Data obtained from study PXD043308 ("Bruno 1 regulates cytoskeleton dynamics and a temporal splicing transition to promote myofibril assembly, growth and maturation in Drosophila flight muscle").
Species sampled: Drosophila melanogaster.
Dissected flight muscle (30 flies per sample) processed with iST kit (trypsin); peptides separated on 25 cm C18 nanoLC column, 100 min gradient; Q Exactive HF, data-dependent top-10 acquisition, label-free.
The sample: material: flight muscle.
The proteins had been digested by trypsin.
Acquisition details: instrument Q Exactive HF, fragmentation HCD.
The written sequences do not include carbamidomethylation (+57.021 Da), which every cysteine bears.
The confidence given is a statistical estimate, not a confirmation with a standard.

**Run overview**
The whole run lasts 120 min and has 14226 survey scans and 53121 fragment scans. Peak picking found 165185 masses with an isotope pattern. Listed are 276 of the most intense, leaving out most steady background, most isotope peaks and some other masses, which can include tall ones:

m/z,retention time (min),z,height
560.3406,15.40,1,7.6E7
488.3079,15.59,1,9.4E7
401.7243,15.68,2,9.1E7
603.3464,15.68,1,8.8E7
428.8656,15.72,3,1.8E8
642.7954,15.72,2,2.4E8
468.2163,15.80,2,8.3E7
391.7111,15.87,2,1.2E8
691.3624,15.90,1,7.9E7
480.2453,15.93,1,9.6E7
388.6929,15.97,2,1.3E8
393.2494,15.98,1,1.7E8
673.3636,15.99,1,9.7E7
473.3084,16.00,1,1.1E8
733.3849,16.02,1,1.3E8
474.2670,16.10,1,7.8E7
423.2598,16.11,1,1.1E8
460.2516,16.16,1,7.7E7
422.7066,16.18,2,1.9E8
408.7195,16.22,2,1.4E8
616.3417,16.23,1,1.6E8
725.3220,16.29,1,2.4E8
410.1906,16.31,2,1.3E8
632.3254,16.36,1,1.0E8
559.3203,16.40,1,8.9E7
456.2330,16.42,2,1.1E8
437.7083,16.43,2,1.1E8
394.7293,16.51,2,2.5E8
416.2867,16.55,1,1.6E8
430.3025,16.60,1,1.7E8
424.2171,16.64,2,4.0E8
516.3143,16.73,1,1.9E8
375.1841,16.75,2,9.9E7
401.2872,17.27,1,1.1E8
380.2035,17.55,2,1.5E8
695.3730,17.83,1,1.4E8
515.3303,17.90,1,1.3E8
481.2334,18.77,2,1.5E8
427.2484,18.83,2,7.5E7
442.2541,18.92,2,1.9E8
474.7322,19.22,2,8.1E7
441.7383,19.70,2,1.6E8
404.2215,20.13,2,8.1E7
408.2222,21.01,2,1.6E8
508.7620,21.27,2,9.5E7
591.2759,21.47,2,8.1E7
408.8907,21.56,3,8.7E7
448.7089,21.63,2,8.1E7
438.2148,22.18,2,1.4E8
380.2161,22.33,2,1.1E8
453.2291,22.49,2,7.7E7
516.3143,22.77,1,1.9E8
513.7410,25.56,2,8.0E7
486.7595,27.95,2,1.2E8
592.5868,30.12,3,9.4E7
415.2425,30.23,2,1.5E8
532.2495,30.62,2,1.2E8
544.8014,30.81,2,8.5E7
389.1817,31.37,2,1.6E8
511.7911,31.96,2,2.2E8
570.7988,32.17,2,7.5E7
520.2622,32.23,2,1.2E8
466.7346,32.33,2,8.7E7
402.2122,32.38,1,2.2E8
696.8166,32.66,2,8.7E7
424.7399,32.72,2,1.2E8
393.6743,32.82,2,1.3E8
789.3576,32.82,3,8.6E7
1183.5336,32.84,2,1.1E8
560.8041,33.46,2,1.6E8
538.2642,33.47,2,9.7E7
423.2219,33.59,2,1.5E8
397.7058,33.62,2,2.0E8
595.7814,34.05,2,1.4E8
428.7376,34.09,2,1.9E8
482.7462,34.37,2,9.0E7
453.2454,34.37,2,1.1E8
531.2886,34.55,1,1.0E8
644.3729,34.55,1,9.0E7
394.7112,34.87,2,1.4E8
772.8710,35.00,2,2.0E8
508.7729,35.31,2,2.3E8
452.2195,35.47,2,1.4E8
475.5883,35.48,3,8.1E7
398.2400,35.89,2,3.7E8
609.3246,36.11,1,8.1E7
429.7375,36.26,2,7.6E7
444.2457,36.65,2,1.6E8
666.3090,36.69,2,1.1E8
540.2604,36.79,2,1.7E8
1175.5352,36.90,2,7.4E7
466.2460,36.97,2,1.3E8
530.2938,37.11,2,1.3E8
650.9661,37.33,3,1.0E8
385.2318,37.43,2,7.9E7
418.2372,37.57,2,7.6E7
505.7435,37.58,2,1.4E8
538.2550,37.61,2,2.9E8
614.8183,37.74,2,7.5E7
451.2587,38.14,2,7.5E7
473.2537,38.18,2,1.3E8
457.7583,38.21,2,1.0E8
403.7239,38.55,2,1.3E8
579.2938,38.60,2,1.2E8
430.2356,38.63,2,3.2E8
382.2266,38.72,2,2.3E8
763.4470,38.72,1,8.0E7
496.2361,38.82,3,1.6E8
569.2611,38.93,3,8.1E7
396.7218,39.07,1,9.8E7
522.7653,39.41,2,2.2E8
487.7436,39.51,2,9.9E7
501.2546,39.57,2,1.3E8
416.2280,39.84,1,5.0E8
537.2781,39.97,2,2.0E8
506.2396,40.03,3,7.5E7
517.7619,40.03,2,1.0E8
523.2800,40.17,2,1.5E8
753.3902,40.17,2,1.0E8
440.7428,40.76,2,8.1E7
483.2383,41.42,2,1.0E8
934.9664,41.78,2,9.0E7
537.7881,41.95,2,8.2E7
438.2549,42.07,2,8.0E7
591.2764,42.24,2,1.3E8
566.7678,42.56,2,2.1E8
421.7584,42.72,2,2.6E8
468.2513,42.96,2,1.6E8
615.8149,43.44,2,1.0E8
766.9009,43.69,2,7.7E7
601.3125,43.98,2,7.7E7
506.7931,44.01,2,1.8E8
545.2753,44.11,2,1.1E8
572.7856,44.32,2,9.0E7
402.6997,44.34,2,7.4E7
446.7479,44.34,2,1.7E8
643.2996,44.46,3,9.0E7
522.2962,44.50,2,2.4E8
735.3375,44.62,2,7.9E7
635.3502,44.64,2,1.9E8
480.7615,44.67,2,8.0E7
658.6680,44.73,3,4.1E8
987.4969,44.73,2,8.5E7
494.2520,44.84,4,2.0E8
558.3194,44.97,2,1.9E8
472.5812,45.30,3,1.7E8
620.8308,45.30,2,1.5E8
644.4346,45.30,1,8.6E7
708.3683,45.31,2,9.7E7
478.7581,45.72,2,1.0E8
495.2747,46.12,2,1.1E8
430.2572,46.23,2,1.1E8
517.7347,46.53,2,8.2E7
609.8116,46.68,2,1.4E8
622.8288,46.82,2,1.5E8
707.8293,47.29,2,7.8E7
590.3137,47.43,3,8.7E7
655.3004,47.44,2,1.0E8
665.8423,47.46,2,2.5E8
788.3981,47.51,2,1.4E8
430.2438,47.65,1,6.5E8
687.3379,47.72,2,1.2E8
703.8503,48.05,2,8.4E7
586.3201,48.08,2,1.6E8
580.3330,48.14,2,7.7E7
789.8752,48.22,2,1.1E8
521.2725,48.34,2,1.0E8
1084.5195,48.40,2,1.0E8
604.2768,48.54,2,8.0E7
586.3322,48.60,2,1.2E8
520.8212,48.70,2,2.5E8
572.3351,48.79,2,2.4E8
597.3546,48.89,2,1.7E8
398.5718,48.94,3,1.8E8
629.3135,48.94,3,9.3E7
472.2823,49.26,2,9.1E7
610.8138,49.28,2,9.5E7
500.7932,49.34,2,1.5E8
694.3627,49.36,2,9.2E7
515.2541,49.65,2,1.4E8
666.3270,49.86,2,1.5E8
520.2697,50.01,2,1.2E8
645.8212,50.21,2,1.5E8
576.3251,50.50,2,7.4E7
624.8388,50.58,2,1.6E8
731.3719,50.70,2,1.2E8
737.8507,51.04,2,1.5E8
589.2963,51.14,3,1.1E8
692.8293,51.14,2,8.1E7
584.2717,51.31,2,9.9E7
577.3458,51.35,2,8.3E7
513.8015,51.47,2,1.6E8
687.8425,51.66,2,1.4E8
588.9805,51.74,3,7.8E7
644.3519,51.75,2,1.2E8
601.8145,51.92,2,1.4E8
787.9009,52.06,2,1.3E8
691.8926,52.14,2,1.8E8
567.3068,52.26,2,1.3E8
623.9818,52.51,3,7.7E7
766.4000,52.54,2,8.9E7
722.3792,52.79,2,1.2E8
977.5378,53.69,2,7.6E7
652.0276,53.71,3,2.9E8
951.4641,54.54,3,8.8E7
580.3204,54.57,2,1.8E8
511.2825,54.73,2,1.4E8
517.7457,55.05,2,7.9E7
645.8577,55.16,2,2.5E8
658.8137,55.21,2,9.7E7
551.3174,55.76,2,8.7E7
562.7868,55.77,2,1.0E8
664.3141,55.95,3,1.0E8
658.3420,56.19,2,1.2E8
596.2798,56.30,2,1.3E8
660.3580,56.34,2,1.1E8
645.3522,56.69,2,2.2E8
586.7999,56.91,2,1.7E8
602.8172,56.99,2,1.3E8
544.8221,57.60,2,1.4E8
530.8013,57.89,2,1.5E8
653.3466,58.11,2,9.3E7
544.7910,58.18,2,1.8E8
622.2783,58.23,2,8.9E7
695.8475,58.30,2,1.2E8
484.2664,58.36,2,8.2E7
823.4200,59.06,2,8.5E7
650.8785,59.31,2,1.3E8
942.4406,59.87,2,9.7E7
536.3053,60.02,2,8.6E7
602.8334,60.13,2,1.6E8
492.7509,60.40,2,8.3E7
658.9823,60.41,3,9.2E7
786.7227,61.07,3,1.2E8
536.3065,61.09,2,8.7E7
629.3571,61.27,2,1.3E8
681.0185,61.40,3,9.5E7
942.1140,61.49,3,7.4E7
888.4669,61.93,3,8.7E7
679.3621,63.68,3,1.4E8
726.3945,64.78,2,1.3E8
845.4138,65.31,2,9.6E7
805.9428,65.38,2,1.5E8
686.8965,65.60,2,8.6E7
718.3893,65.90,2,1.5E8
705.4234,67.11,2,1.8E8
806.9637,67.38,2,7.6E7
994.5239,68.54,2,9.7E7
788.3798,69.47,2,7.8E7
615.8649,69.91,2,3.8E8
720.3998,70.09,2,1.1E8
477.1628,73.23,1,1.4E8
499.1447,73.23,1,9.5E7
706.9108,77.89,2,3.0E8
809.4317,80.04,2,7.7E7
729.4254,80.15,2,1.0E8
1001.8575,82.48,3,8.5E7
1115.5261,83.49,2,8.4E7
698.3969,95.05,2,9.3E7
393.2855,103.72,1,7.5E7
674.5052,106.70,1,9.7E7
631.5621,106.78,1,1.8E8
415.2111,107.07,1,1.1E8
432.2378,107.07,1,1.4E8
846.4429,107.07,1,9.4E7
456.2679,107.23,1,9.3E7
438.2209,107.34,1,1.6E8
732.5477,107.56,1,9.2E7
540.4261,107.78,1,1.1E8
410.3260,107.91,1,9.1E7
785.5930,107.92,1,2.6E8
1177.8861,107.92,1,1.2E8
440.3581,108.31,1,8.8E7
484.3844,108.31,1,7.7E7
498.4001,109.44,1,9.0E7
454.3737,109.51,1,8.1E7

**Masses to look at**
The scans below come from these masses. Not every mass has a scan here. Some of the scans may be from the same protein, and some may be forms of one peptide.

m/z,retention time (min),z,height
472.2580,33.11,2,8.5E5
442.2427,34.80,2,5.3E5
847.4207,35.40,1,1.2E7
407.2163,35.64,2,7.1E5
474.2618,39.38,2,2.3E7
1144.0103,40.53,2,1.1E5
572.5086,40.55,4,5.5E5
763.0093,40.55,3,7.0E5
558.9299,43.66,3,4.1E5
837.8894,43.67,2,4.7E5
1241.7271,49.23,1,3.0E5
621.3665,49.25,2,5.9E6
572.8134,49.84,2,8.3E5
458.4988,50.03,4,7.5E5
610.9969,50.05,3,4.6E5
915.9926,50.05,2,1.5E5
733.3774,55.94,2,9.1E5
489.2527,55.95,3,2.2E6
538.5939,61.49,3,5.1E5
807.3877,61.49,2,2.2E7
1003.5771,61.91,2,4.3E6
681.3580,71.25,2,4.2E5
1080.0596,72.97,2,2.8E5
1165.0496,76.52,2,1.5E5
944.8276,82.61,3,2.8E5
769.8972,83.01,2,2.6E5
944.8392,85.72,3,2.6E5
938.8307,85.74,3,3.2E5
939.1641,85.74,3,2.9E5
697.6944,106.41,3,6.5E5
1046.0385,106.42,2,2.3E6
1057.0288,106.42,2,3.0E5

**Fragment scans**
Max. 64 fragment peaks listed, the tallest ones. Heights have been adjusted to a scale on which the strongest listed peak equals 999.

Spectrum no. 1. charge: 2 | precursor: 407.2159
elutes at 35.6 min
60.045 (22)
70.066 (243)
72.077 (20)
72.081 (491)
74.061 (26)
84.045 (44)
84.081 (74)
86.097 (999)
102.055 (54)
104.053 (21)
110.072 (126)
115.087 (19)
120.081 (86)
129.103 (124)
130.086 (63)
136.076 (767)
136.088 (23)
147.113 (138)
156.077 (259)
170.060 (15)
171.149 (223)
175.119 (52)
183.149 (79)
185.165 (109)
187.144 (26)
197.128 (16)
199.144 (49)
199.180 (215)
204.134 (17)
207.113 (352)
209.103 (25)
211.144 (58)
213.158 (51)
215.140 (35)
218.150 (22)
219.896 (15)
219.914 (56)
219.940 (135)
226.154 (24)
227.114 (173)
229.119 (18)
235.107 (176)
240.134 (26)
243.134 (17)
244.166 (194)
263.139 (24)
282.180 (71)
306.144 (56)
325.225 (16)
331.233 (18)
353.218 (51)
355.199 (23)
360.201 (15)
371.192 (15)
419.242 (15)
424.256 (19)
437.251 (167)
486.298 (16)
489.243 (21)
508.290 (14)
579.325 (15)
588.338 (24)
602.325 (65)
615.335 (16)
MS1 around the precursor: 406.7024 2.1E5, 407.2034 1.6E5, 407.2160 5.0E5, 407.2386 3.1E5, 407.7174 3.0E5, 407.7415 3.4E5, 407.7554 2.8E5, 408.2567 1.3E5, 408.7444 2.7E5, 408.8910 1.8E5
Leading candidate: YAAAPLAH, 95%
Fragment annotation: 70.066: P immonium; 86.097: L/I immonium; 110.072: H immonium; 136.076: Y immonium; 156.077: y1+; 183.149: internal PL-CO; 207.113: a2+; 209.103: y2-H2O+; 211.144: internal PL; 227.114: y2+; 235.107: b2+; 240.134: internal AAP; 282.180: internal APL; 306.144: b3+; 353.218: internal AAPL; 419.242: y4-H2O+; 437.251: y4+; 508.290: y5+; 579.325: y6+

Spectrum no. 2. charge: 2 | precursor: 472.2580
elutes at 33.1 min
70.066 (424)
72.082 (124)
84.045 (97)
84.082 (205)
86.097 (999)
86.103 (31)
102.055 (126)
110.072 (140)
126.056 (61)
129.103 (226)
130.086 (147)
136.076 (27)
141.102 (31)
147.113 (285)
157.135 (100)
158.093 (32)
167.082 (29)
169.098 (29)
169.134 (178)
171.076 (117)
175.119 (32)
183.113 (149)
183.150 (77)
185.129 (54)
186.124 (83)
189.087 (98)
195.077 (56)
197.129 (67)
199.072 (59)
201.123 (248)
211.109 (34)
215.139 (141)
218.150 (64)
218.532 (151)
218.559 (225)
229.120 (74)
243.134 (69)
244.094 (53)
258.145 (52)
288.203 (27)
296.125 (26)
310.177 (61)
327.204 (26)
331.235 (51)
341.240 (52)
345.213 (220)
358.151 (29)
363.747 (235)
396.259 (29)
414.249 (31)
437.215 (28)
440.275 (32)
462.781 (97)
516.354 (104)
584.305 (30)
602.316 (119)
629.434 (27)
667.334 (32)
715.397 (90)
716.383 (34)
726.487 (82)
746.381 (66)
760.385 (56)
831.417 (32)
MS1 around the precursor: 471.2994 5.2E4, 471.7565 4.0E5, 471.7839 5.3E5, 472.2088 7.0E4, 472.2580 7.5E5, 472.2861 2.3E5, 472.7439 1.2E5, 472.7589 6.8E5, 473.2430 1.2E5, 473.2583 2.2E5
Leading candidate: EVIEGAPTK, 95%
Fragment annotation: 70.066: P immonium; 72.082: V immonium; 84.045: E-H2O immonium; 84.082: K-NH3 immonium; 86.097: L/I immonium; 102.055: a1+; 129.103: y1-H2O+; 130.086: y1-NH3+; 141.102: internal AP-CO; 147.113: y1+; 169.098: internal AP; 201.123: a2+; 211.109: b2-H2O+; 215.139: internal IE-CO; 229.120: b2+; 243.134: internal IE; 327.204: y3-H2O+; 345.213: y3+; 584.305: y6-H2O+; 602.316: y6+; 715.397: y7+

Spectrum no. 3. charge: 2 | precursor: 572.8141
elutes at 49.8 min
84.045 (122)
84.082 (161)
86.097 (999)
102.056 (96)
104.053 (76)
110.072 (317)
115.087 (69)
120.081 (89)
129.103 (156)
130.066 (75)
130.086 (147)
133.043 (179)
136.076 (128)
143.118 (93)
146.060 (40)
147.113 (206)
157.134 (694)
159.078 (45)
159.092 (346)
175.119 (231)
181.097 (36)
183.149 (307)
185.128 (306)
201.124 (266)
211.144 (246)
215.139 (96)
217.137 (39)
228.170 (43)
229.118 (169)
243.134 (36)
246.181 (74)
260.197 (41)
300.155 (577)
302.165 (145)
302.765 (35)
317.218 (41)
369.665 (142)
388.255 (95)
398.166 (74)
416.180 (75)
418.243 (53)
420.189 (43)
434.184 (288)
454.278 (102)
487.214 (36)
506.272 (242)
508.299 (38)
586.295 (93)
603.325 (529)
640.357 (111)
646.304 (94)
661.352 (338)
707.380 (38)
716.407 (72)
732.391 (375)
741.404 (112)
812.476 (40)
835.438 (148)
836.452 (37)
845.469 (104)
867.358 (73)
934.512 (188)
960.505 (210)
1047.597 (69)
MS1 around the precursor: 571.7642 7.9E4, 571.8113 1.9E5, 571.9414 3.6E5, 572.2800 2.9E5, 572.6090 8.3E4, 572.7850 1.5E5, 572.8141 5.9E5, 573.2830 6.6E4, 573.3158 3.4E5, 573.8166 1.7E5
Leading candidate: ALDLASADAAVK, 99%
Fragment annotation: 84.082: K-NH3 immonium; 86.097: L/I immonium; 129.103: y1-H2O+; 130.086: y1-NH3+; 147.113: y1+; 157.134: a2+; 185.128: b2+; 228.170: y2-H2O+; 246.181: y2+; 300.155: b3+; 317.218: y3+; 388.255: y4+; 661.352: y7+; 732.391: y8+; 845.469: y9+; 960.505: y10+

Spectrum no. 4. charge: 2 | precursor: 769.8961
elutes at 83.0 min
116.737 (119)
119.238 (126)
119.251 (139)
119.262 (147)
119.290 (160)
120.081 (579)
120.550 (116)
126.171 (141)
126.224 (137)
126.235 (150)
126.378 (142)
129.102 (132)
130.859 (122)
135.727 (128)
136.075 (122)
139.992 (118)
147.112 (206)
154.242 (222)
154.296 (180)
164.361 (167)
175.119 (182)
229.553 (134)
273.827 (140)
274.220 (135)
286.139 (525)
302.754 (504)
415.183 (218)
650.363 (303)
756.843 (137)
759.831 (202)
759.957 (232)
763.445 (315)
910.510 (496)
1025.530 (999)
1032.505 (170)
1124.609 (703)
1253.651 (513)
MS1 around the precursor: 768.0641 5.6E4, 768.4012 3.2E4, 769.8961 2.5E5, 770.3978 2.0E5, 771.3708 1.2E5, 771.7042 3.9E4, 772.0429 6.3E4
Leading candidate: DGIEVDFINTFLR, 99%
Fragment annotation: 120.081: F immonium; 175.119: y1+; 286.139: b3+; 415.183: b4+; 650.363: y5+; 763.445: y6+; 910.510: y7+; 1124.609: y9+; 1253.651: y10+

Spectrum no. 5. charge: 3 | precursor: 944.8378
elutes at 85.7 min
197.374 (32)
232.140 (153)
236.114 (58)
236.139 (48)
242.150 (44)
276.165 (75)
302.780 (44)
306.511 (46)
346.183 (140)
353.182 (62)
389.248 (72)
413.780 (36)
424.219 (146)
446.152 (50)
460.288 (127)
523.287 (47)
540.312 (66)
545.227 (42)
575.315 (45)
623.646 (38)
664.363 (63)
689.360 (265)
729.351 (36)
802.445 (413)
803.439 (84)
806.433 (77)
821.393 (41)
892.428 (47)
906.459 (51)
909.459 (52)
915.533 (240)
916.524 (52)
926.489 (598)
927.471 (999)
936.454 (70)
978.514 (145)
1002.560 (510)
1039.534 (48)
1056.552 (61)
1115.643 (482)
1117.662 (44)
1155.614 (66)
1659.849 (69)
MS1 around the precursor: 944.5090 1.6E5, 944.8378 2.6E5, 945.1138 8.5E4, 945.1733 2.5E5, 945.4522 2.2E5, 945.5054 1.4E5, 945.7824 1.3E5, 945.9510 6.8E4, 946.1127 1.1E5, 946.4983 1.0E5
Leading candidate: QLQAVM[Oxidation]ASGGLVSNDEVLSLLNDAITR at M+2, 90%
Fragment annotation: 242.150: b2+; 276.165: y2+; 353.182: b3-NH3+; 389.248: y3+; 424.219: b4-NH3+; 446.152: internal SNDE; 460.288: y4+; 523.287: b5-NH3+; 540.312: b5+; 575.315: y5+; 689.360: y6+; 802.445: y7+; 915.533: y8+; 1002.560: y9+; 1115.643: y10+; 1659.849: y15+

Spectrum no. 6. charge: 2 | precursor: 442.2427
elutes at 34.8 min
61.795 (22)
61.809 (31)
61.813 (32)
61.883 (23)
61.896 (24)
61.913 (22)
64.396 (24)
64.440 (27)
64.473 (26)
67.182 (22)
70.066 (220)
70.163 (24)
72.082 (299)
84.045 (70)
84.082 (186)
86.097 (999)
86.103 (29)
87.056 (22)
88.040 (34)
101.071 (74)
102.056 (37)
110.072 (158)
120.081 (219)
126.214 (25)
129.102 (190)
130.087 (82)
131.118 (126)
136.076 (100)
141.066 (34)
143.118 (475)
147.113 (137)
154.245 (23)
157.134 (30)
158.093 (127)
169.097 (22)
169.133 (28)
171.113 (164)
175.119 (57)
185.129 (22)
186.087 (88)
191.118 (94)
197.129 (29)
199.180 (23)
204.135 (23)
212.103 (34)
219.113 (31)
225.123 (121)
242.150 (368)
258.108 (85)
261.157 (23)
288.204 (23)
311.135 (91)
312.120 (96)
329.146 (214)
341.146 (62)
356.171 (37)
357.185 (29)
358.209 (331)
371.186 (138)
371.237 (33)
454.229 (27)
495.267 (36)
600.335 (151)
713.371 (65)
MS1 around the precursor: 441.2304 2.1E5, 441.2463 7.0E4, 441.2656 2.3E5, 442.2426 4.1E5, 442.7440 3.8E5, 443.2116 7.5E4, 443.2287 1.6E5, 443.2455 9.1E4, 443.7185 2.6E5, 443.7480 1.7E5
Leading candidate: GLAFHPGGK, 99%
Fragment annotation: 70.066: P immonium; 84.082: K-NH3 immonium; 86.097: L/I immonium; 110.072: H immonium; 120.081: F immonium; 129.102: y1-H2O+; 130.087: y1-NH3+; 143.118: a2+; 147.113: y1+; 157.134: internal LA-CO; 171.113: b2+; 185.129: internal LA; 191.118: internal AF-CO; 204.135: y2+; 212.103: internal PGG; 219.113: internal AF; 242.150: b3+; 261.157: y3+; 356.171: internal AFH; 357.185: y7++; 358.209: y4+; 495.267: y5+; 713.371: y7+

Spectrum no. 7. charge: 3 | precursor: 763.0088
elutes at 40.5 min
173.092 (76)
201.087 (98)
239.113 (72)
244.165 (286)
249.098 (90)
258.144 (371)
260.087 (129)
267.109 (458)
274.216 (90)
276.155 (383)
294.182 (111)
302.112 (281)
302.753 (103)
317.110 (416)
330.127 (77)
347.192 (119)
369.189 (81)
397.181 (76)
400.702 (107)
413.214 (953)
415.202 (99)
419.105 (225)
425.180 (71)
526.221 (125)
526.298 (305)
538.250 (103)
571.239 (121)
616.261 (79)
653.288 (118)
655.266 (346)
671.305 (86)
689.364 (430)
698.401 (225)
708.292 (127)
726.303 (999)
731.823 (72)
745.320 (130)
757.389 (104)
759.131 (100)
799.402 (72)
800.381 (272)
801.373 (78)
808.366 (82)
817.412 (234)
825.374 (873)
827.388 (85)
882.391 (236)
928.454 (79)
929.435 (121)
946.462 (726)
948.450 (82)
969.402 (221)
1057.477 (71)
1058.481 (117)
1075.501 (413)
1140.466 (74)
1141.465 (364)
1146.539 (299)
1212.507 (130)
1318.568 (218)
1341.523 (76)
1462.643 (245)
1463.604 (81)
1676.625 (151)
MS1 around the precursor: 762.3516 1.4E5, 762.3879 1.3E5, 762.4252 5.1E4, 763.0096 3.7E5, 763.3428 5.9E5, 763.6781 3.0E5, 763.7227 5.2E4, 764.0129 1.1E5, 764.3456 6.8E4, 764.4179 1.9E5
Leading candidate: TASHEEAVGSGDAEEQYIHEK, 99%
Fragment annotation: 173.092: b2+; 201.087: internal EA; 239.113: internal HE-CO; 249.098: internal HE-H2O; 258.144: y2-H2O+; 260.087: internal SGD; 267.109: internal HE; 276.155: y2+; 317.110: internal GSGD; 330.127: internal EEA; 369.189: a4+; 397.181: b4+; 400.702: y6-NH3++; 413.214: y3+; 425.180: internal ASHE; 526.221: b5+; 526.298: y4+; 538.250: y8++; 571.239: b12++; 655.266: b6+; 689.364: y5+; 708.292: b7-H2O+; 726.303: b7+; 731.823: y13++; 799.402: y6-H2O+; 800.381: y6-NH3+; 808.366: y15-NH3++; 817.412: y6+; 825.374: b8+; 882.391: b9+; 928.454: y7-H2O+; 929.435: y7-NH3+; 946.462: y7+; 1057.477: y8-H2O+; 1058.481: y8-NH3+; 1075.501: y8+; 1141.465: b12+; 1146.539: y9+; 1212.507: b13+; 1318.568: y11+; 1462.643: y13+

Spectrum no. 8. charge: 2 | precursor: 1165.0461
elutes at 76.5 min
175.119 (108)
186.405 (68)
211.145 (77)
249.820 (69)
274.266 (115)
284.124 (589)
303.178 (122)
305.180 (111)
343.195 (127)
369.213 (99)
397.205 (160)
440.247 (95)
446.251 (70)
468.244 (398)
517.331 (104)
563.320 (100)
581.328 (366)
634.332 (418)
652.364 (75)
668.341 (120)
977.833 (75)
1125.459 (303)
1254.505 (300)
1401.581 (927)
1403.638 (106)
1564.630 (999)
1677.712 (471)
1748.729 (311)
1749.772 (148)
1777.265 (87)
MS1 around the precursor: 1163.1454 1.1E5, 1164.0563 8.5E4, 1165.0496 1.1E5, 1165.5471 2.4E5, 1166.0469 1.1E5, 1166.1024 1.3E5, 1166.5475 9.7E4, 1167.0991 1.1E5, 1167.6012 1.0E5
Leading candidate: IAPADLALYFECSEDTMVQR, 99%
Fragment annotation: 175.119: y1+; 284.124: internal PAD; 303.178: y2+; 397.205: internal PADL; 440.247: a5+; 468.244: b5+; 563.320: b6-H2O+; 581.328: b6+; 634.332: y5+; 652.364: b7+; 1125.459: y9+; 1254.505: y10+; 1401.581: y11+; 1564.630: y12+; 1677.712: y13+; 1748.729: y14+

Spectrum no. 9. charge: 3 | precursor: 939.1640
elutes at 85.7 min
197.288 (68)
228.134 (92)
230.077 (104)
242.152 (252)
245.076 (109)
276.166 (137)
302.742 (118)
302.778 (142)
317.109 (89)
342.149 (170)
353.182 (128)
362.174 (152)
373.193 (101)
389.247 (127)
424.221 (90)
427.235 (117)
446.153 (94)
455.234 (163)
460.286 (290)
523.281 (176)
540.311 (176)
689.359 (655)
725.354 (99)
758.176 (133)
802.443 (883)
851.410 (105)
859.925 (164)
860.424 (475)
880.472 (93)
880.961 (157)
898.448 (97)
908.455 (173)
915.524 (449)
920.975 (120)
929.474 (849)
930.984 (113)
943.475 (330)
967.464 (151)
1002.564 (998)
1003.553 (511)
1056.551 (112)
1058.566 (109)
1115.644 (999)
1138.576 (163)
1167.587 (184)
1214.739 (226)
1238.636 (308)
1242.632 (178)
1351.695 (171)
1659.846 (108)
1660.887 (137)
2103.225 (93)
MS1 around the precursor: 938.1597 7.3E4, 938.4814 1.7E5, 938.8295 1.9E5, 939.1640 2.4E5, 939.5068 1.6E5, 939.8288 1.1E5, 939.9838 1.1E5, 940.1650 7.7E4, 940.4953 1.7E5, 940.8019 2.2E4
Leading candidate: QLQAVMASGGLVSNDEVLSLLNDAITR at M+1, 98%
Fragment annotation: 228.134: internal LN; 230.077: internal ND; 242.152: b2+; 245.076: internal DE; 276.166: y2+; 317.109: internal SND; 353.182: b3-NH3+; 373.193: internal AVMA; 389.247: y3+; 424.221: b4-NH3+; 446.153: internal SNDE; 460.286: y4+; 523.281: b5-NH3+; 540.311: b5+; 689.359: y6+; 725.354: b7-NH3+; 802.443: y7+; 915.524: y8+; 943.475: b10+; 1002.564: y9+; 1056.551: b11+; 1115.644: y10+; 1138.576: b12-NH3+; 1242.632: b13+; 1659.846: y15+

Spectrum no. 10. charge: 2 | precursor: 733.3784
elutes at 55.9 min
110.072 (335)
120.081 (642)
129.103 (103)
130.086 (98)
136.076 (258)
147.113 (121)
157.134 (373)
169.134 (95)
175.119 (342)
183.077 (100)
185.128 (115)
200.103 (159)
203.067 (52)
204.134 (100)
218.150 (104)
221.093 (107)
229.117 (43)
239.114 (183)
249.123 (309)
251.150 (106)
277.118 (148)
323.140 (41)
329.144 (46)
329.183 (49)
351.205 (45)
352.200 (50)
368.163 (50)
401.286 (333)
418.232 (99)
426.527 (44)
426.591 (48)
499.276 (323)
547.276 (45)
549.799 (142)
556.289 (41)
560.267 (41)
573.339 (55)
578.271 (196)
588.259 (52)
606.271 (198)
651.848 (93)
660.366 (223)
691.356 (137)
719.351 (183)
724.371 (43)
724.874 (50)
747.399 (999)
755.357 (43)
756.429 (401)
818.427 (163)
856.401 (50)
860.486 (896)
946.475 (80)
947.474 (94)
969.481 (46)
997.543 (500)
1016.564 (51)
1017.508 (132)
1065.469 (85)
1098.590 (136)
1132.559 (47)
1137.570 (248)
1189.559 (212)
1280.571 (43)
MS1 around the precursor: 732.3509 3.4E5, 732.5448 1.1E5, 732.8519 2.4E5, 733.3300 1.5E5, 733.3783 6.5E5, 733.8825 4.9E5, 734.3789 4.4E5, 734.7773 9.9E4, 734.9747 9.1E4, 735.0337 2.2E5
Leading candidate: YGFTHLSSGDLLR, 99%
Fragment annotation: 110.072: H immonium; 120.081: F immonium; 136.076: Y immonium; 175.119: y1+; 221.093: b2+; 229.117: internal DL; 239.114: internal TH; 249.123: internal FT; 251.150: internal HL; 352.200: internal THL; 368.163: b3+; 401.286: y3+; 499.276: y9++; 549.799: y10++; 573.339: y5+; 578.271: a5+; 588.259: b5-H2O+; 606.271: b5+; 651.848: y12++; 660.366: y6+; 691.356: a6+; 719.351: b6+; 724.371: precursor-H2O++; 724.874: precursor-H2O++ isotope; 747.399: y7+; 860.486: y8+; 997.543: y9+; 1065.469: b10+; 1098.590: y10+

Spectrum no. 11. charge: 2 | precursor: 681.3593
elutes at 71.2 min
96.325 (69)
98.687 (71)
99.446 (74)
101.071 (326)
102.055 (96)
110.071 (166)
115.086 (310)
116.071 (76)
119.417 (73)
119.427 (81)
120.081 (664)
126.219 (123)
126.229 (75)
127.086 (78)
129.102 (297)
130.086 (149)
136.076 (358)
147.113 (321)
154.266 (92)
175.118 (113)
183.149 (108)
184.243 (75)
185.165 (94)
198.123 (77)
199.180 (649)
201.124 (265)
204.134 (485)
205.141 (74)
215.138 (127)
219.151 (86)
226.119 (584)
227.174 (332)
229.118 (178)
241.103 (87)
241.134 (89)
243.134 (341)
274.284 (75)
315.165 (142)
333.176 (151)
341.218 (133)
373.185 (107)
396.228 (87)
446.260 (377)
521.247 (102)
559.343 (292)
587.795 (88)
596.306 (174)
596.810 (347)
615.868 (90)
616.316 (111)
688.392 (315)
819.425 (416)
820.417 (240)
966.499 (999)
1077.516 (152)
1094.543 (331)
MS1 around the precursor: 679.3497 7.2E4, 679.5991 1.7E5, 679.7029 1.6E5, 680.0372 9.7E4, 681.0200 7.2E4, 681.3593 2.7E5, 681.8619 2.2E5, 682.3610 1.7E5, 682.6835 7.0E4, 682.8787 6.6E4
Leading candidate: LGPQFMEILEGK, 99%
Fragment annotation: 101.071: Q immonium; 102.055: E immonium; 120.081: F immonium; 129.102: y1-H2O+; 130.086: y1-NH3+; 147.113: y1+; 198.123: internal PQ-CO; 199.180: internal IL-CO; 204.134: y2+; 215.138: internal EI-CO; 226.119: internal PQ; 227.174: internal IL; 243.134: internal EI; 315.165: y3-H2O+; 333.176: y3+; 373.185: internal PQF; 396.228: b4+; 446.260: y4+; 559.343: y5+; 587.795: y10-NH3++; 596.306: y10++; 688.392: y6+; 819.425: y7+; 966.499: y8+; 1077.516: y9-NH3+; 1094.543: y9+

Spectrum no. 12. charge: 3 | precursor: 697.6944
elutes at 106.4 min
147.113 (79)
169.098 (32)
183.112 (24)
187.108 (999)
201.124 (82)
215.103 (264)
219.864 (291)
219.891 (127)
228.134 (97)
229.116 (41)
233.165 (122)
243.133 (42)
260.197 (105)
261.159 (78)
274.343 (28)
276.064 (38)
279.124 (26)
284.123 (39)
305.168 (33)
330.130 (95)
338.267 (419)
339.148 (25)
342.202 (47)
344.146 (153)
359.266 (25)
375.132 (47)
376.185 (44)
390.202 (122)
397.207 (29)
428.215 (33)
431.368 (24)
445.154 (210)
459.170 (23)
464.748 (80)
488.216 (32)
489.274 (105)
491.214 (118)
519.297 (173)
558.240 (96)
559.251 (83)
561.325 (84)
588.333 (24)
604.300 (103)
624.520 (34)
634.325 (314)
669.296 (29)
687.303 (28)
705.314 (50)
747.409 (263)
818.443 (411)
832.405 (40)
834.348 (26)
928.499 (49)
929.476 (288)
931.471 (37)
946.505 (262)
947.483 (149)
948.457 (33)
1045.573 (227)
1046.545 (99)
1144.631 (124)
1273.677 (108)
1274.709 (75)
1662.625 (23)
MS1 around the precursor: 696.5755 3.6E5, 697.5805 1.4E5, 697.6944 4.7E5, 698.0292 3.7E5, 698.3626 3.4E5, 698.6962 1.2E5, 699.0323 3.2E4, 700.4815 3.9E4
Leading candidate: DVDDIFLEVVQAIDCVLK, 99%
Fragment annotation: 147.113: y1+; 187.108: a2+; 201.124: internal DI-CO; 215.103: b2+; 228.134: internal VQ; 229.116: internal DI; 233.165: internal IF-CO; 243.133: internal LE; 260.197: y2+; 261.159: internal IF; 276.064: internal DC; 330.130: b3+; 342.202: internal LEV; 344.146: internal DDI; 359.266: y3+; 375.132: internal DCV; 376.185: internal DIF; 390.202: internal FLE; 428.215: internal QAID; 445.154: b4+; 464.748: y8-H2O++; 488.216: internal IDCV; 489.274: internal DIFL; 491.214: internal DDIF; 519.297: y4+; 558.240: b5+; 634.325: y5+; 687.303: b6-H2O+; 705.314: b6+; 747.409: y6+; 818.443: y7+; 928.499: y8-H2O+; 929.476: y8-NH3+; 946.505: y8+; 1045.573: y9+; 1144.631: y10+; 1273.677: y11+

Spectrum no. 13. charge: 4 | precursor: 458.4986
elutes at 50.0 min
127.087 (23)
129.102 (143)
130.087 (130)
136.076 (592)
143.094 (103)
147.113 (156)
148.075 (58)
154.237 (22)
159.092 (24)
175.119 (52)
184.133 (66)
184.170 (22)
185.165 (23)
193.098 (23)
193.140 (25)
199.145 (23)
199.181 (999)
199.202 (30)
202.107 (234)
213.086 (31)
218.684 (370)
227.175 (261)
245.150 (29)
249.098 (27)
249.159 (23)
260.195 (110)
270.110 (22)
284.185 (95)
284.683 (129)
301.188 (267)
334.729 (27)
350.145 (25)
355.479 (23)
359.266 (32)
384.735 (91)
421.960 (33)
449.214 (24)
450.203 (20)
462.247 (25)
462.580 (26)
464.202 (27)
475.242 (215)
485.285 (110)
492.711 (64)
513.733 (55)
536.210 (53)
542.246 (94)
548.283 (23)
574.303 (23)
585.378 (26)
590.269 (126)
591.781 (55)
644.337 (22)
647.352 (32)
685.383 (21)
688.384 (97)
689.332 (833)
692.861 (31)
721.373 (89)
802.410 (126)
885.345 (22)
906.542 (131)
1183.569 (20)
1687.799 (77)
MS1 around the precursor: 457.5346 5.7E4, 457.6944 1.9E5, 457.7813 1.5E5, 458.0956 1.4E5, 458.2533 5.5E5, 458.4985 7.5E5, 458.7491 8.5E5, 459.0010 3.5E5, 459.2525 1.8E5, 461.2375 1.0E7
Leading candidate: LLYGPDEHPDHVVVIK, 99%
Fragment annotation: 129.102: y1-H2O+; 130.087: y1-NH3+; 136.076: Y immonium; 147.113: y1+; 199.181: a2+; 227.175: b2+; 260.195: y2+; 270.110: internal GPD; 350.145: internal HPD; 359.266: y3+; 449.214: internal PDHV; 462.247: y12+++; 462.580: y12+++ isotope; 548.283: internal PDHVV; 644.337: y11++; 647.352: internal PDHVVV; 692.861: y12++; 721.373: y13++; 906.542: y8+

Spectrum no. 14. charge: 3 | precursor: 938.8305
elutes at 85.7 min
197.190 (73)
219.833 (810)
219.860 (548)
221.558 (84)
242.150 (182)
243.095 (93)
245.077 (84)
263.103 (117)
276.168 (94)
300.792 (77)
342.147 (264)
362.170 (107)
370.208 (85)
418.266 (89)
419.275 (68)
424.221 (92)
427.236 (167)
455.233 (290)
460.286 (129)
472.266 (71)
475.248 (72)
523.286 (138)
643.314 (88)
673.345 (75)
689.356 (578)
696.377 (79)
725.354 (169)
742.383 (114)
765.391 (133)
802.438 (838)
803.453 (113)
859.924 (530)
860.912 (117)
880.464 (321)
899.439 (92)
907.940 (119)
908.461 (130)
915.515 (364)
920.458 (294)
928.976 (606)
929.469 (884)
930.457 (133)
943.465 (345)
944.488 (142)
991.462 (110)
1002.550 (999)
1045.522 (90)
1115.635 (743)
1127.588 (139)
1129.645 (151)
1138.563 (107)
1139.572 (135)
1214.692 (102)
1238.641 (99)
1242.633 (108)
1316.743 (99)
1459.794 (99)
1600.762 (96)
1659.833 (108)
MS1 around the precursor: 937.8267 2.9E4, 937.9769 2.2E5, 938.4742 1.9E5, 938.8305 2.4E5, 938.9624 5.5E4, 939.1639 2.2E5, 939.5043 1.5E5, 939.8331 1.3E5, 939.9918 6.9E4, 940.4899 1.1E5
Leading candidate: QLQAVMASGGLVSNDEVLSLLNDAITR, 99%
Fragment annotation: 242.150: b2+; 245.077: internal DE; 276.168: y2+; 370.208: b3+; 424.221: b4-NH3+; 460.286: y4+; 523.286: b5-NH3+; 689.356: y6+; 725.354: b7-NH3+; 742.383: b7+; 802.438: y7+; 915.515: y8+; 943.465: b10+; 1002.550: y9+; 1115.635: y10+; 1214.692: y11+; 1242.633: b13+; 1600.762: b16+; 1659.833: y15+

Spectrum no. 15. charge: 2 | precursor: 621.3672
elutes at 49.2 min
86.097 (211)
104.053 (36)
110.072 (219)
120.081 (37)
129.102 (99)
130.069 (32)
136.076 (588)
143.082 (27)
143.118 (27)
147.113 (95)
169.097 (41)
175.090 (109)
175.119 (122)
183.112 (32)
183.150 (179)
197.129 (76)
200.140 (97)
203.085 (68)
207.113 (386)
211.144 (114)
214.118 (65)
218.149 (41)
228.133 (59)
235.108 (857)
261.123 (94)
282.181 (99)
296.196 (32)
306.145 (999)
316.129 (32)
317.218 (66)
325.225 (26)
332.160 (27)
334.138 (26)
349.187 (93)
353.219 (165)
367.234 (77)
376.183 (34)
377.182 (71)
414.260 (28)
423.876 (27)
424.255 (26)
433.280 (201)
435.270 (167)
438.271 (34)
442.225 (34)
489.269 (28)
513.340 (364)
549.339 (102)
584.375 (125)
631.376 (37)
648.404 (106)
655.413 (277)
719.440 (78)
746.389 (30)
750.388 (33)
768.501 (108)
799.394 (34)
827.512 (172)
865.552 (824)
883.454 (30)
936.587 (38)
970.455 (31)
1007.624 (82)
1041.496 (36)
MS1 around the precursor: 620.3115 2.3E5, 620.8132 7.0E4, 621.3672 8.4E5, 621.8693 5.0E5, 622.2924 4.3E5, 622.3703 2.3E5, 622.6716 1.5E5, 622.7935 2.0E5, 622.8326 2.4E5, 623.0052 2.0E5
Leading candidate: YAAAPLAAPVVAK, 99%
Fragment annotation: 86.097: L/I immonium; 129.102: y1-H2O+; 136.076: Y immonium; 143.082: internal AA; 147.113: y1+; 169.097: internal AP; 183.150: internal PL-CO; 197.129: internal PV; 200.140: y2-H2O+; 207.113: a2+; 211.144: internal PL; 214.118: internal AAA; 218.149: y2+; 235.108: b2+; 282.181: internal APL; 296.196: internal PVV; 306.145: b3+; 317.218: y3+; 349.187: a4+; 353.219: internal AAPL; 367.234: internal APVV; 377.182: b4+; 433.280: y9++; 513.340: y5+; 549.339: internal PLAAPV; 584.375: y6+; 655.413: y7+; 768.501: y8+; 865.552: y9+; 936.587: y10+; 1007.624: y11+

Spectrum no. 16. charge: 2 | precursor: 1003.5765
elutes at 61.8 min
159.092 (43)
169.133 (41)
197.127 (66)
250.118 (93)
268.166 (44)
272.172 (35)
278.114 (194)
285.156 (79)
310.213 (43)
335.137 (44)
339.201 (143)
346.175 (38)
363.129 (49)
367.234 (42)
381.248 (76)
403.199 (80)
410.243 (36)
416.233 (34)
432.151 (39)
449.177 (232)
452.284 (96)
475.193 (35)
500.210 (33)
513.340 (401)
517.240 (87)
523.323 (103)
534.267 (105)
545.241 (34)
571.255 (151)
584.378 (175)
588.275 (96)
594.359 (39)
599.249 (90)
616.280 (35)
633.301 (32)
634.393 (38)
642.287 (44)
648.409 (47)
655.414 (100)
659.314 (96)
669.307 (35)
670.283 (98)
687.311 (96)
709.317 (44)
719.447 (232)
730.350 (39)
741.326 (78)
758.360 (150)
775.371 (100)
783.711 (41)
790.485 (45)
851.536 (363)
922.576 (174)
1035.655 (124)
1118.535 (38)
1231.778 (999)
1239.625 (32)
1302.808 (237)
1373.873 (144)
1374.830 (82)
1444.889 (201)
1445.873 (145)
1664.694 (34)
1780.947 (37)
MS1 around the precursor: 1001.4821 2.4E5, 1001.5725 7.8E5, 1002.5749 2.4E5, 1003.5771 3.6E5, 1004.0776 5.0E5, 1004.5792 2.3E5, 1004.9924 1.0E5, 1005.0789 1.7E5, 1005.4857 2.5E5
Leading candidate: NYNGIAAAPVIAPVAAPVVAK, 98%
Fragment annotation: 169.133: internal PV-CO; 197.127: internal PV; 250.118: a2+; 268.166: internal APV; 278.114: b2+; 285.156: internal NGI; 310.213: internal PVI; 335.137: internal YNG; 339.201: internal AAPV; 367.234: internal APVV; 381.248: internal APVI; 432.151: b4-NH3+; 449.177: b4+; 513.340: y5+; 545.241: b5-NH3+; 584.378: y6+; 616.280: b6-NH3+; 633.301: b6+; 655.414: y7+; 687.311: b7-NH3+; 775.371: b8+; 851.536: y9+; 922.576: y10+; 1035.655: y11+; 1231.778: y13+; 1302.808: y14+; 1444.889: y16+

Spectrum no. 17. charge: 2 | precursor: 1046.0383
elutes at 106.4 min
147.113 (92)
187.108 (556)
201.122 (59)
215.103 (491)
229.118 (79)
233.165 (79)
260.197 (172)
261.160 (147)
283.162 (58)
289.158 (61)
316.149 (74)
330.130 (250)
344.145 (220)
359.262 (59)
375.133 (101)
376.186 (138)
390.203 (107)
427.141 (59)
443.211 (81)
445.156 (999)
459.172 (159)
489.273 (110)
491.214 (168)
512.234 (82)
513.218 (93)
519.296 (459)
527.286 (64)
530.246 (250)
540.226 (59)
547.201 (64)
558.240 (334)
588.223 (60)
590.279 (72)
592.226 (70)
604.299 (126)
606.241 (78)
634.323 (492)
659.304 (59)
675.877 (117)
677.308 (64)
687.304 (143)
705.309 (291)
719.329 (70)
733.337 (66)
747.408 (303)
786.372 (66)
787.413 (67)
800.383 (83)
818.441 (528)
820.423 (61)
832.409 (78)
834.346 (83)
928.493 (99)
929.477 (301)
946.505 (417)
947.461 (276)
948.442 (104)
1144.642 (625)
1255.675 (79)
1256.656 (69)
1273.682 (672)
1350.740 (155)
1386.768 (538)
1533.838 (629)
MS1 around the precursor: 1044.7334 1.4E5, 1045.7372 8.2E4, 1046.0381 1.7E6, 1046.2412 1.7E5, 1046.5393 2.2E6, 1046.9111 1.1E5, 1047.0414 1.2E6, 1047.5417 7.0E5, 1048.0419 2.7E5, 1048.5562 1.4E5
The same neutral mass as scan 12, in a different charge state and at about the same time. Shared peaks include that scan's y3+, y4+, y5+, y6+, y7+, y8+, y10+ and y11+.
Leading candidate: DVDDIFLEVVQAIDCVLK, 99%
Fragment annotation: 147.113: y1+; 187.108: a2+; 201.122: internal DI-CO; 215.103: b2+; 229.118: internal DI; 233.165: internal IF-CO; 260.197: y2+; 261.160: internal IF; 330.130: b3+; 344.145: internal DDI; 359.262: y3+; 375.133: internal DCV; 376.186: internal DIF; 390.203: internal FLE; 443.211: internal VDDI; 445.156: b4+; 489.273: internal DIFL; 491.214: internal DDIF; 519.296: y4+; 530.246: a5+; 540.226: b5-H2O+; 558.240: b5+; 634.323: y5+; 687.304: b6-H2O+; 705.309: b6+; 747.408: y6+; 800.383: b7-H2O+; 818.441: y7+; 928.493: y8-H2O+; 929.477: y8-NH3+; 946.505: y8+; 1144.642: y10+; 1255.675: y11-H2O+; 1256.656: y11-NH3+; 1273.682: y11+; 1386.768: y12+; 1533.838: y13+

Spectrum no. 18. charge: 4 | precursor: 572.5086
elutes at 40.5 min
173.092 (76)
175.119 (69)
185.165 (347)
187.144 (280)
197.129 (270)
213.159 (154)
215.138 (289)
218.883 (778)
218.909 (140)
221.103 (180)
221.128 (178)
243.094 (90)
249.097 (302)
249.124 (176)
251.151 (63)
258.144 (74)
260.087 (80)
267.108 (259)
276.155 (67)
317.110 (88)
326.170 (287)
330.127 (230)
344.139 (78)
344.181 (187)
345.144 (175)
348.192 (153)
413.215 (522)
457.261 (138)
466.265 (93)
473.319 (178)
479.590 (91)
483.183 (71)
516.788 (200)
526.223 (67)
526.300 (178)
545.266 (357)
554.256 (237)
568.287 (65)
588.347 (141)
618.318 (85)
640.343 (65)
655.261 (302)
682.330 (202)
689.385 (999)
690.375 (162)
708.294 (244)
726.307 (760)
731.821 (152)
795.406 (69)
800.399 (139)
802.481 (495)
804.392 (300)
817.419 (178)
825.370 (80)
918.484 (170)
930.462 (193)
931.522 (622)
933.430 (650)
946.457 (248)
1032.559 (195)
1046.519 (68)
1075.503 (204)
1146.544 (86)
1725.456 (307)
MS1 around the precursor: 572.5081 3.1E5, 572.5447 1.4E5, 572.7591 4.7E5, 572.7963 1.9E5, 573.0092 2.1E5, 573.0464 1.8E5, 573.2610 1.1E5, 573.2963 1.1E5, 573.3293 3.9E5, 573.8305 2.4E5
The same neutral mass as scan 7, at another charge and at about the same time. Recurring here: that scan's y2+, y3+, y4+, y6+, y7+, y8+, y9+ and y13++.
Leading candidate: TASHEEAVGSGDAEEQYIHEK, 99%
Fragment annotation: 173.092: b2+; 258.144: y2-H2O+; 260.087: internal SGD; 276.155: y2+; 317.110: internal GSGD; 330.127: internal EEA; 413.215: y3+; 483.183: internal SHEE; 526.223: b5+; 526.300: y4+; 655.261: b6+; 708.294: b7-H2O+; 726.307: b7+; 731.821: y13++; 800.399: y6-NH3+; 817.419: y6+; 825.370: b8+; 946.457: y7+; 1075.503: y8+; 1146.544: y9+

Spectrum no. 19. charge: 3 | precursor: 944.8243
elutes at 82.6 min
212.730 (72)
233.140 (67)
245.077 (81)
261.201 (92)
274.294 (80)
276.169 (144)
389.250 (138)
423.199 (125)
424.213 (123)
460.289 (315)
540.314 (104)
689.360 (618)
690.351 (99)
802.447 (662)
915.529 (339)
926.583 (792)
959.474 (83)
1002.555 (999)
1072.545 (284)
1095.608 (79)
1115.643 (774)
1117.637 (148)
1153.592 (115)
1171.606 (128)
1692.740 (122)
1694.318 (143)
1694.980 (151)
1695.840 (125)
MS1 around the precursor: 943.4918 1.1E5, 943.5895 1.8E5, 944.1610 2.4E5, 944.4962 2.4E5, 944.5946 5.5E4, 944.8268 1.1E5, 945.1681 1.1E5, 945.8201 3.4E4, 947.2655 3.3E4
Leading candidate: QLQAVM[Oxidation]ASGGLVSN[Deamidated]DEVLSLLNDAITR at M+1, 55%; else QLQAVM[Oxidation]ASGGLVSNDEVLSLLNDAITR at M+2, 35%
The extra dalton could be deamidation or an isotope peak.
Fragment annotation, taking the likeliest candidate: 245.077: internal DE; 276.169: y2+; 389.250: y3+; 424.213: b4-NH3+; 460.289: y4+; 540.314: b5+; 689.360: y6+; 802.447: y7+; 915.529: y8+; 959.474: b10+; 1002.555: y9+; 1072.545: b11+; 1115.643: y10+; 1153.592: b12-H2O+; 1171.606: b12+

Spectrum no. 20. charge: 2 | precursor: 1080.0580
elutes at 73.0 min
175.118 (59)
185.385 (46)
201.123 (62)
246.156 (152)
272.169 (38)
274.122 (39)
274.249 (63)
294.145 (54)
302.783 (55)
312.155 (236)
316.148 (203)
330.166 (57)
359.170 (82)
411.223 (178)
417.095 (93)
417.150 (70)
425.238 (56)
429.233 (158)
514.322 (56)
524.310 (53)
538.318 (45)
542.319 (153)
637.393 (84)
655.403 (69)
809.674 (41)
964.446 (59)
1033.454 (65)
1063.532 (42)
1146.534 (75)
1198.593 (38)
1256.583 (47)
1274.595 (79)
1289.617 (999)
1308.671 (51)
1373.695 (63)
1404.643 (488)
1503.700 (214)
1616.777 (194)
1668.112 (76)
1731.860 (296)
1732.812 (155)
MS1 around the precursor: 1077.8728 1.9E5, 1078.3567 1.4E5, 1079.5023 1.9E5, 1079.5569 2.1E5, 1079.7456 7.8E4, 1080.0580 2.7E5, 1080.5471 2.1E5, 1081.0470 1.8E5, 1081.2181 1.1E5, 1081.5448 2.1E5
Leading candidate: EVTVLLVDPEVAQEFQDAR at M+1, 99%
Fragment annotation: 175.118: y1+; 201.123: a2+; 246.156: y2+; 312.155: b3-H2O+; 330.166: b3+; 411.223: b4-H2O+; 425.238: internal LVDP; 429.233: b4+; 514.322: a5+; 524.310: b5-H2O+; 542.319: b5+; 637.393: b6-H2O+; 655.403: b6+; 964.446: y8+; 1289.617: y11+; 1404.643: y12+; 1503.700: y13+; 1616.777: y14+

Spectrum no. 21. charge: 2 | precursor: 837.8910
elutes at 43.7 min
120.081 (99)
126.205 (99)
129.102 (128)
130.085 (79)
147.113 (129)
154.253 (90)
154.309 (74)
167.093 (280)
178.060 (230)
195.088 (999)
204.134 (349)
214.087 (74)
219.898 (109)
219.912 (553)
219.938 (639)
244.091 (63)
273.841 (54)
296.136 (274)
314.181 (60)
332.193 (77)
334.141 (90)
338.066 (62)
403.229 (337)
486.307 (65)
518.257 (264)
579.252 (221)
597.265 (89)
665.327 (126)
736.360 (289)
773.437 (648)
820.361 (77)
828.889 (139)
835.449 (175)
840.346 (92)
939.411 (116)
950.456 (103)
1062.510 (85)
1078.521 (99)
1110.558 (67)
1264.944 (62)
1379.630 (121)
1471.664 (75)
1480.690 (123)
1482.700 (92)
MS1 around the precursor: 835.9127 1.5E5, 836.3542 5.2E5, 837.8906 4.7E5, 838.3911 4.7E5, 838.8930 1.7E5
Leading candidate: GHTDSVQDVAFDAQGK, 99%
Fragment annotation: 120.081: F immonium; 129.102: y1-H2O+; 130.085: y1-NH3+; 147.113: y1+; 167.093: a2+; 195.088: b2+; 204.134: y2+; 244.091: internal QD; 296.136: b3+; 314.181: y3-H2O+; 332.193: y3+; 334.141: internal AFD; 403.229: y4+; 518.257: y5+; 579.252: b6-H2O+; 597.265: b6+; 665.327: y6+; 736.360: y7+; 828.889: precursor-H2O++; 840.346: b8+; 939.411: b9+; 950.456: y9+; 1078.521: y10+; 1379.630: y13+; 1480.690: y14+

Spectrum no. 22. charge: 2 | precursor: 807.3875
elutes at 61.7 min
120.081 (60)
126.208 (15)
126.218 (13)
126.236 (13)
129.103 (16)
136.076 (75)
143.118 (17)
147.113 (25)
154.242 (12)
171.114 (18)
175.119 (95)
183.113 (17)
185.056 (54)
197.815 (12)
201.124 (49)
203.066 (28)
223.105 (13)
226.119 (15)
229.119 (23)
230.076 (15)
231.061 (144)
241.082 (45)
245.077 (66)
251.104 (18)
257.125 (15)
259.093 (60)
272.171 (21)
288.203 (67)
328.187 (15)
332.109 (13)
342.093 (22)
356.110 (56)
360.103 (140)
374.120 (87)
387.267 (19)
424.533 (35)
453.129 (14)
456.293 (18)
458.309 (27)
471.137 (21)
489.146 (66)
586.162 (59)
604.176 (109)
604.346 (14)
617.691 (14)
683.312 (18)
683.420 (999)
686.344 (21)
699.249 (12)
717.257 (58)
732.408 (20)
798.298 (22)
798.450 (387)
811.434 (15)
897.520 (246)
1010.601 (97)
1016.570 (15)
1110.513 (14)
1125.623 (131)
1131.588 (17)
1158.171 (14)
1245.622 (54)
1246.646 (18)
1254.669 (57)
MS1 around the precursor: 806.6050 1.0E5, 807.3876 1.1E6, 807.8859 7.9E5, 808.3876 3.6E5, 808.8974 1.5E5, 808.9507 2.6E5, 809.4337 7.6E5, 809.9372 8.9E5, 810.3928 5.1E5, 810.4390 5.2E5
Leading candidate: DDEEDLVDPQAVLR, 99%
Fragment annotation: 143.118: internal AV-CO; 171.114: internal AV; 175.119: y1+; 201.124: internal DL-CO; 203.066: a2+; 226.119: internal PQ; 229.119: internal DL; 231.061: b2+; 241.082: internal EE-H2O; 245.077: internal DE; 259.093: internal EE; 288.203: y2+; 328.187: internal DLV; 332.109: a3+; 342.093: b3-H2O+; 356.110: internal DEE-H2O; 360.103: b3+; 374.120: internal DEE; 387.267: y3+; 458.309: y4+; 471.137: b4-H2O+; 489.146: b4+; 586.162: b5-H2O+; 604.176: b5+; 683.420: y6+; 699.249: b6-H2O+; 717.257: b6+; 798.450: y7+; 897.520: y8+; 1010.601: y9+; 1125.623: y10+; 1254.669: y11+

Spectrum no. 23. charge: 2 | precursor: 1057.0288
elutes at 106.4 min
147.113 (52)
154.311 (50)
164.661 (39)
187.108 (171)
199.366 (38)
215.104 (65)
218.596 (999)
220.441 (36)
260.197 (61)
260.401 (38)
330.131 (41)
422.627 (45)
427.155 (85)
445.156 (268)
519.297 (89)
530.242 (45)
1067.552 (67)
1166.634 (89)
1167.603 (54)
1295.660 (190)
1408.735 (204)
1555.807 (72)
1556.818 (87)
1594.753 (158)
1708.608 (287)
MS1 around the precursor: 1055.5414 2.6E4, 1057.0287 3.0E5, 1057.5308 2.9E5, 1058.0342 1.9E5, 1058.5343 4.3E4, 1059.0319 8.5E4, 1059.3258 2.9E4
Against scan 17, the neutral mass is about 21.98 Da heavier. Shared peaks include scan 17's b2+, b3+, b4+, y1+, y2+ and y4+. Moved by the same mass: that scan's y10+ to 1166.634, y11+ to 1295.660, y12+ to 1408.735, y13+ to 1555.807.
Leading candidate: DVDDIFLEVVQAIDCVLK and a sodium ion in place of a proton (+21.982 Da), position not fixed by the fragments, 90%
Fragment annotation: 147.113: y1+; 187.108: a2+; 215.104: b2+; 260.197: y2+; 330.131: b3+; 445.156: b4+; 519.297: y4+; 1067.552: y9+; 1166.634: y10+; 1295.660: y11+; 1408.735: y12+; 1555.807: y13+; 1556.818: y13+ isotope; 1594.753: b14+

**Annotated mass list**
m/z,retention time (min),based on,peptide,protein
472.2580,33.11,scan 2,EVIEGAPTK,Lis-1
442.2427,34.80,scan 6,GLAFHPGGK,Lis-1
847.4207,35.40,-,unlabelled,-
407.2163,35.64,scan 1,YAAAPLAH,GEO07833p1 (Q9VVZ7)
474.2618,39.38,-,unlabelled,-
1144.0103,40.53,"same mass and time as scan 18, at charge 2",TASHEEAVGSGDAEEQYIHEK,EG:BACN32G11.4 protein (Q9W591)
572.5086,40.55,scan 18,TASHEEAVGSGDAEEQYIHEK,EG:BACN32G11.4 protein (Q9W591)
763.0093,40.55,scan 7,TASHEEAVGSGDAEEQYIHEK,EG:BACN32G11.4 protein (Q9W591)
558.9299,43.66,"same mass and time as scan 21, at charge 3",GHTDSVQDVAFDAQGK,Lis-1
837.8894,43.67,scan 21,GHTDSVQDVAFDAQGK,Lis-1
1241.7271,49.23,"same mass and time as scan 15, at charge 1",YAAAPLAAPVVAK,GEO07833p1 (Q9VVZ7)
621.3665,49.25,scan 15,YAAAPLAAPVVAK,GEO07833p1 (Q9VVZ7)
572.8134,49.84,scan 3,ALDLASADAAVK,EG:BACN32G11.4 protein (Q9W591)
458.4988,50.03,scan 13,LLYGPDEHPDHVVVIK,Inos
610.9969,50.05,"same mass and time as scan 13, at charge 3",LLYGPDEHPDHVVVIK,Inos
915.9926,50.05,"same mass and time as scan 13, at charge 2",LLYGPDEHPDHVVVIK,Inos
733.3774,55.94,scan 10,YGFTHLSSGDLLR,Ak1
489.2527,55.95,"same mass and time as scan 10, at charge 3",YGFTHLSSGDLLR,Ak1
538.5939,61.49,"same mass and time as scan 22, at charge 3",DDEEDLVDPQAVLR,RH21839p (D2NUK7)
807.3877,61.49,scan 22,DDEEDLVDPQAVLR,RH21839p (D2NUK7)
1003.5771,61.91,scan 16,NYNGIAAAPVIAPVAAPVVAK,GEO07833p1 (Q9VVZ7)
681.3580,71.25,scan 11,LGPQFMEILEGK,anon-EST:Posey113
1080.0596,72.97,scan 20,EVTVLLVDPEVAQEFQDAR at M+1,anon-EST:Posey113
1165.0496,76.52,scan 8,IAPADLALYFECSEDTMVQR,Ak1
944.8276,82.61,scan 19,QLQAVM[Oxidation]ASGGLVSN[Deamidated]DEVLSLLNDAITR at M+1 (uncertain),Ak1
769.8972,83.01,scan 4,DGIEVDFINTFLR,anon-EST:Posey113
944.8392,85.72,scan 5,QLQAVM[Oxidation]ASGGLVSNDEVLSLLNDAITR at M+2,Ak1
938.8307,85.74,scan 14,QLQAVMASGGLVSNDEVLSLLNDAITR,Ak1
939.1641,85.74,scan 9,QLQAVMASGGLVSNDEVLSLLNDAITR at M+1,Ak1
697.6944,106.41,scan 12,DVDDIFLEVVQAIDCVLK,Ak1
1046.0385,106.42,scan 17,DVDDIFLEVVQAIDCVLK,Ak1
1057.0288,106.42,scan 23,"DVDDIFLEVVQAIDCVLK, carrying a sodium ion in place of a proton (+21.982 Da) at an undetermined site",Ak1

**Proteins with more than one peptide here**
- Scans 1, 15 and 16: 3 peptides of GEO07833p1 (Dmel\CG18294, Q9VVZ7). These scans cover residues 65-98 and 112-119 of its 141 residues.
- Scans 2, 6 and 21: 3 peptides of Lissencephaly-1 homolog (Lis-1, Q7KNS3). These scans cover residues 78-86, 148-163 and 344-352 of its 411 residues.
- Scans 3, 7 and 18: 2 peptides of EG:BACN32G11.4 protein (Dmel\CG14787, Q9W591). These scans cover residues 41-52 and 84-104 of its 260 residues.
- Scans 4, 11 and 20: 3 peptides of LD13611p (anon-EST:Posey113, Q9W4R9). These scans cover residues 170-188, 326-338 and 376-387 of its 436 residues.
- Scans 5, 8, 9, 10, 12, 14, 17, 19 and 23: 4 peptides of Adenylate kinase 1 (Ak1, Q8IQG9). These scans cover residues 56-68, 80-106, 133-152 and 202-219 of its 229 residues.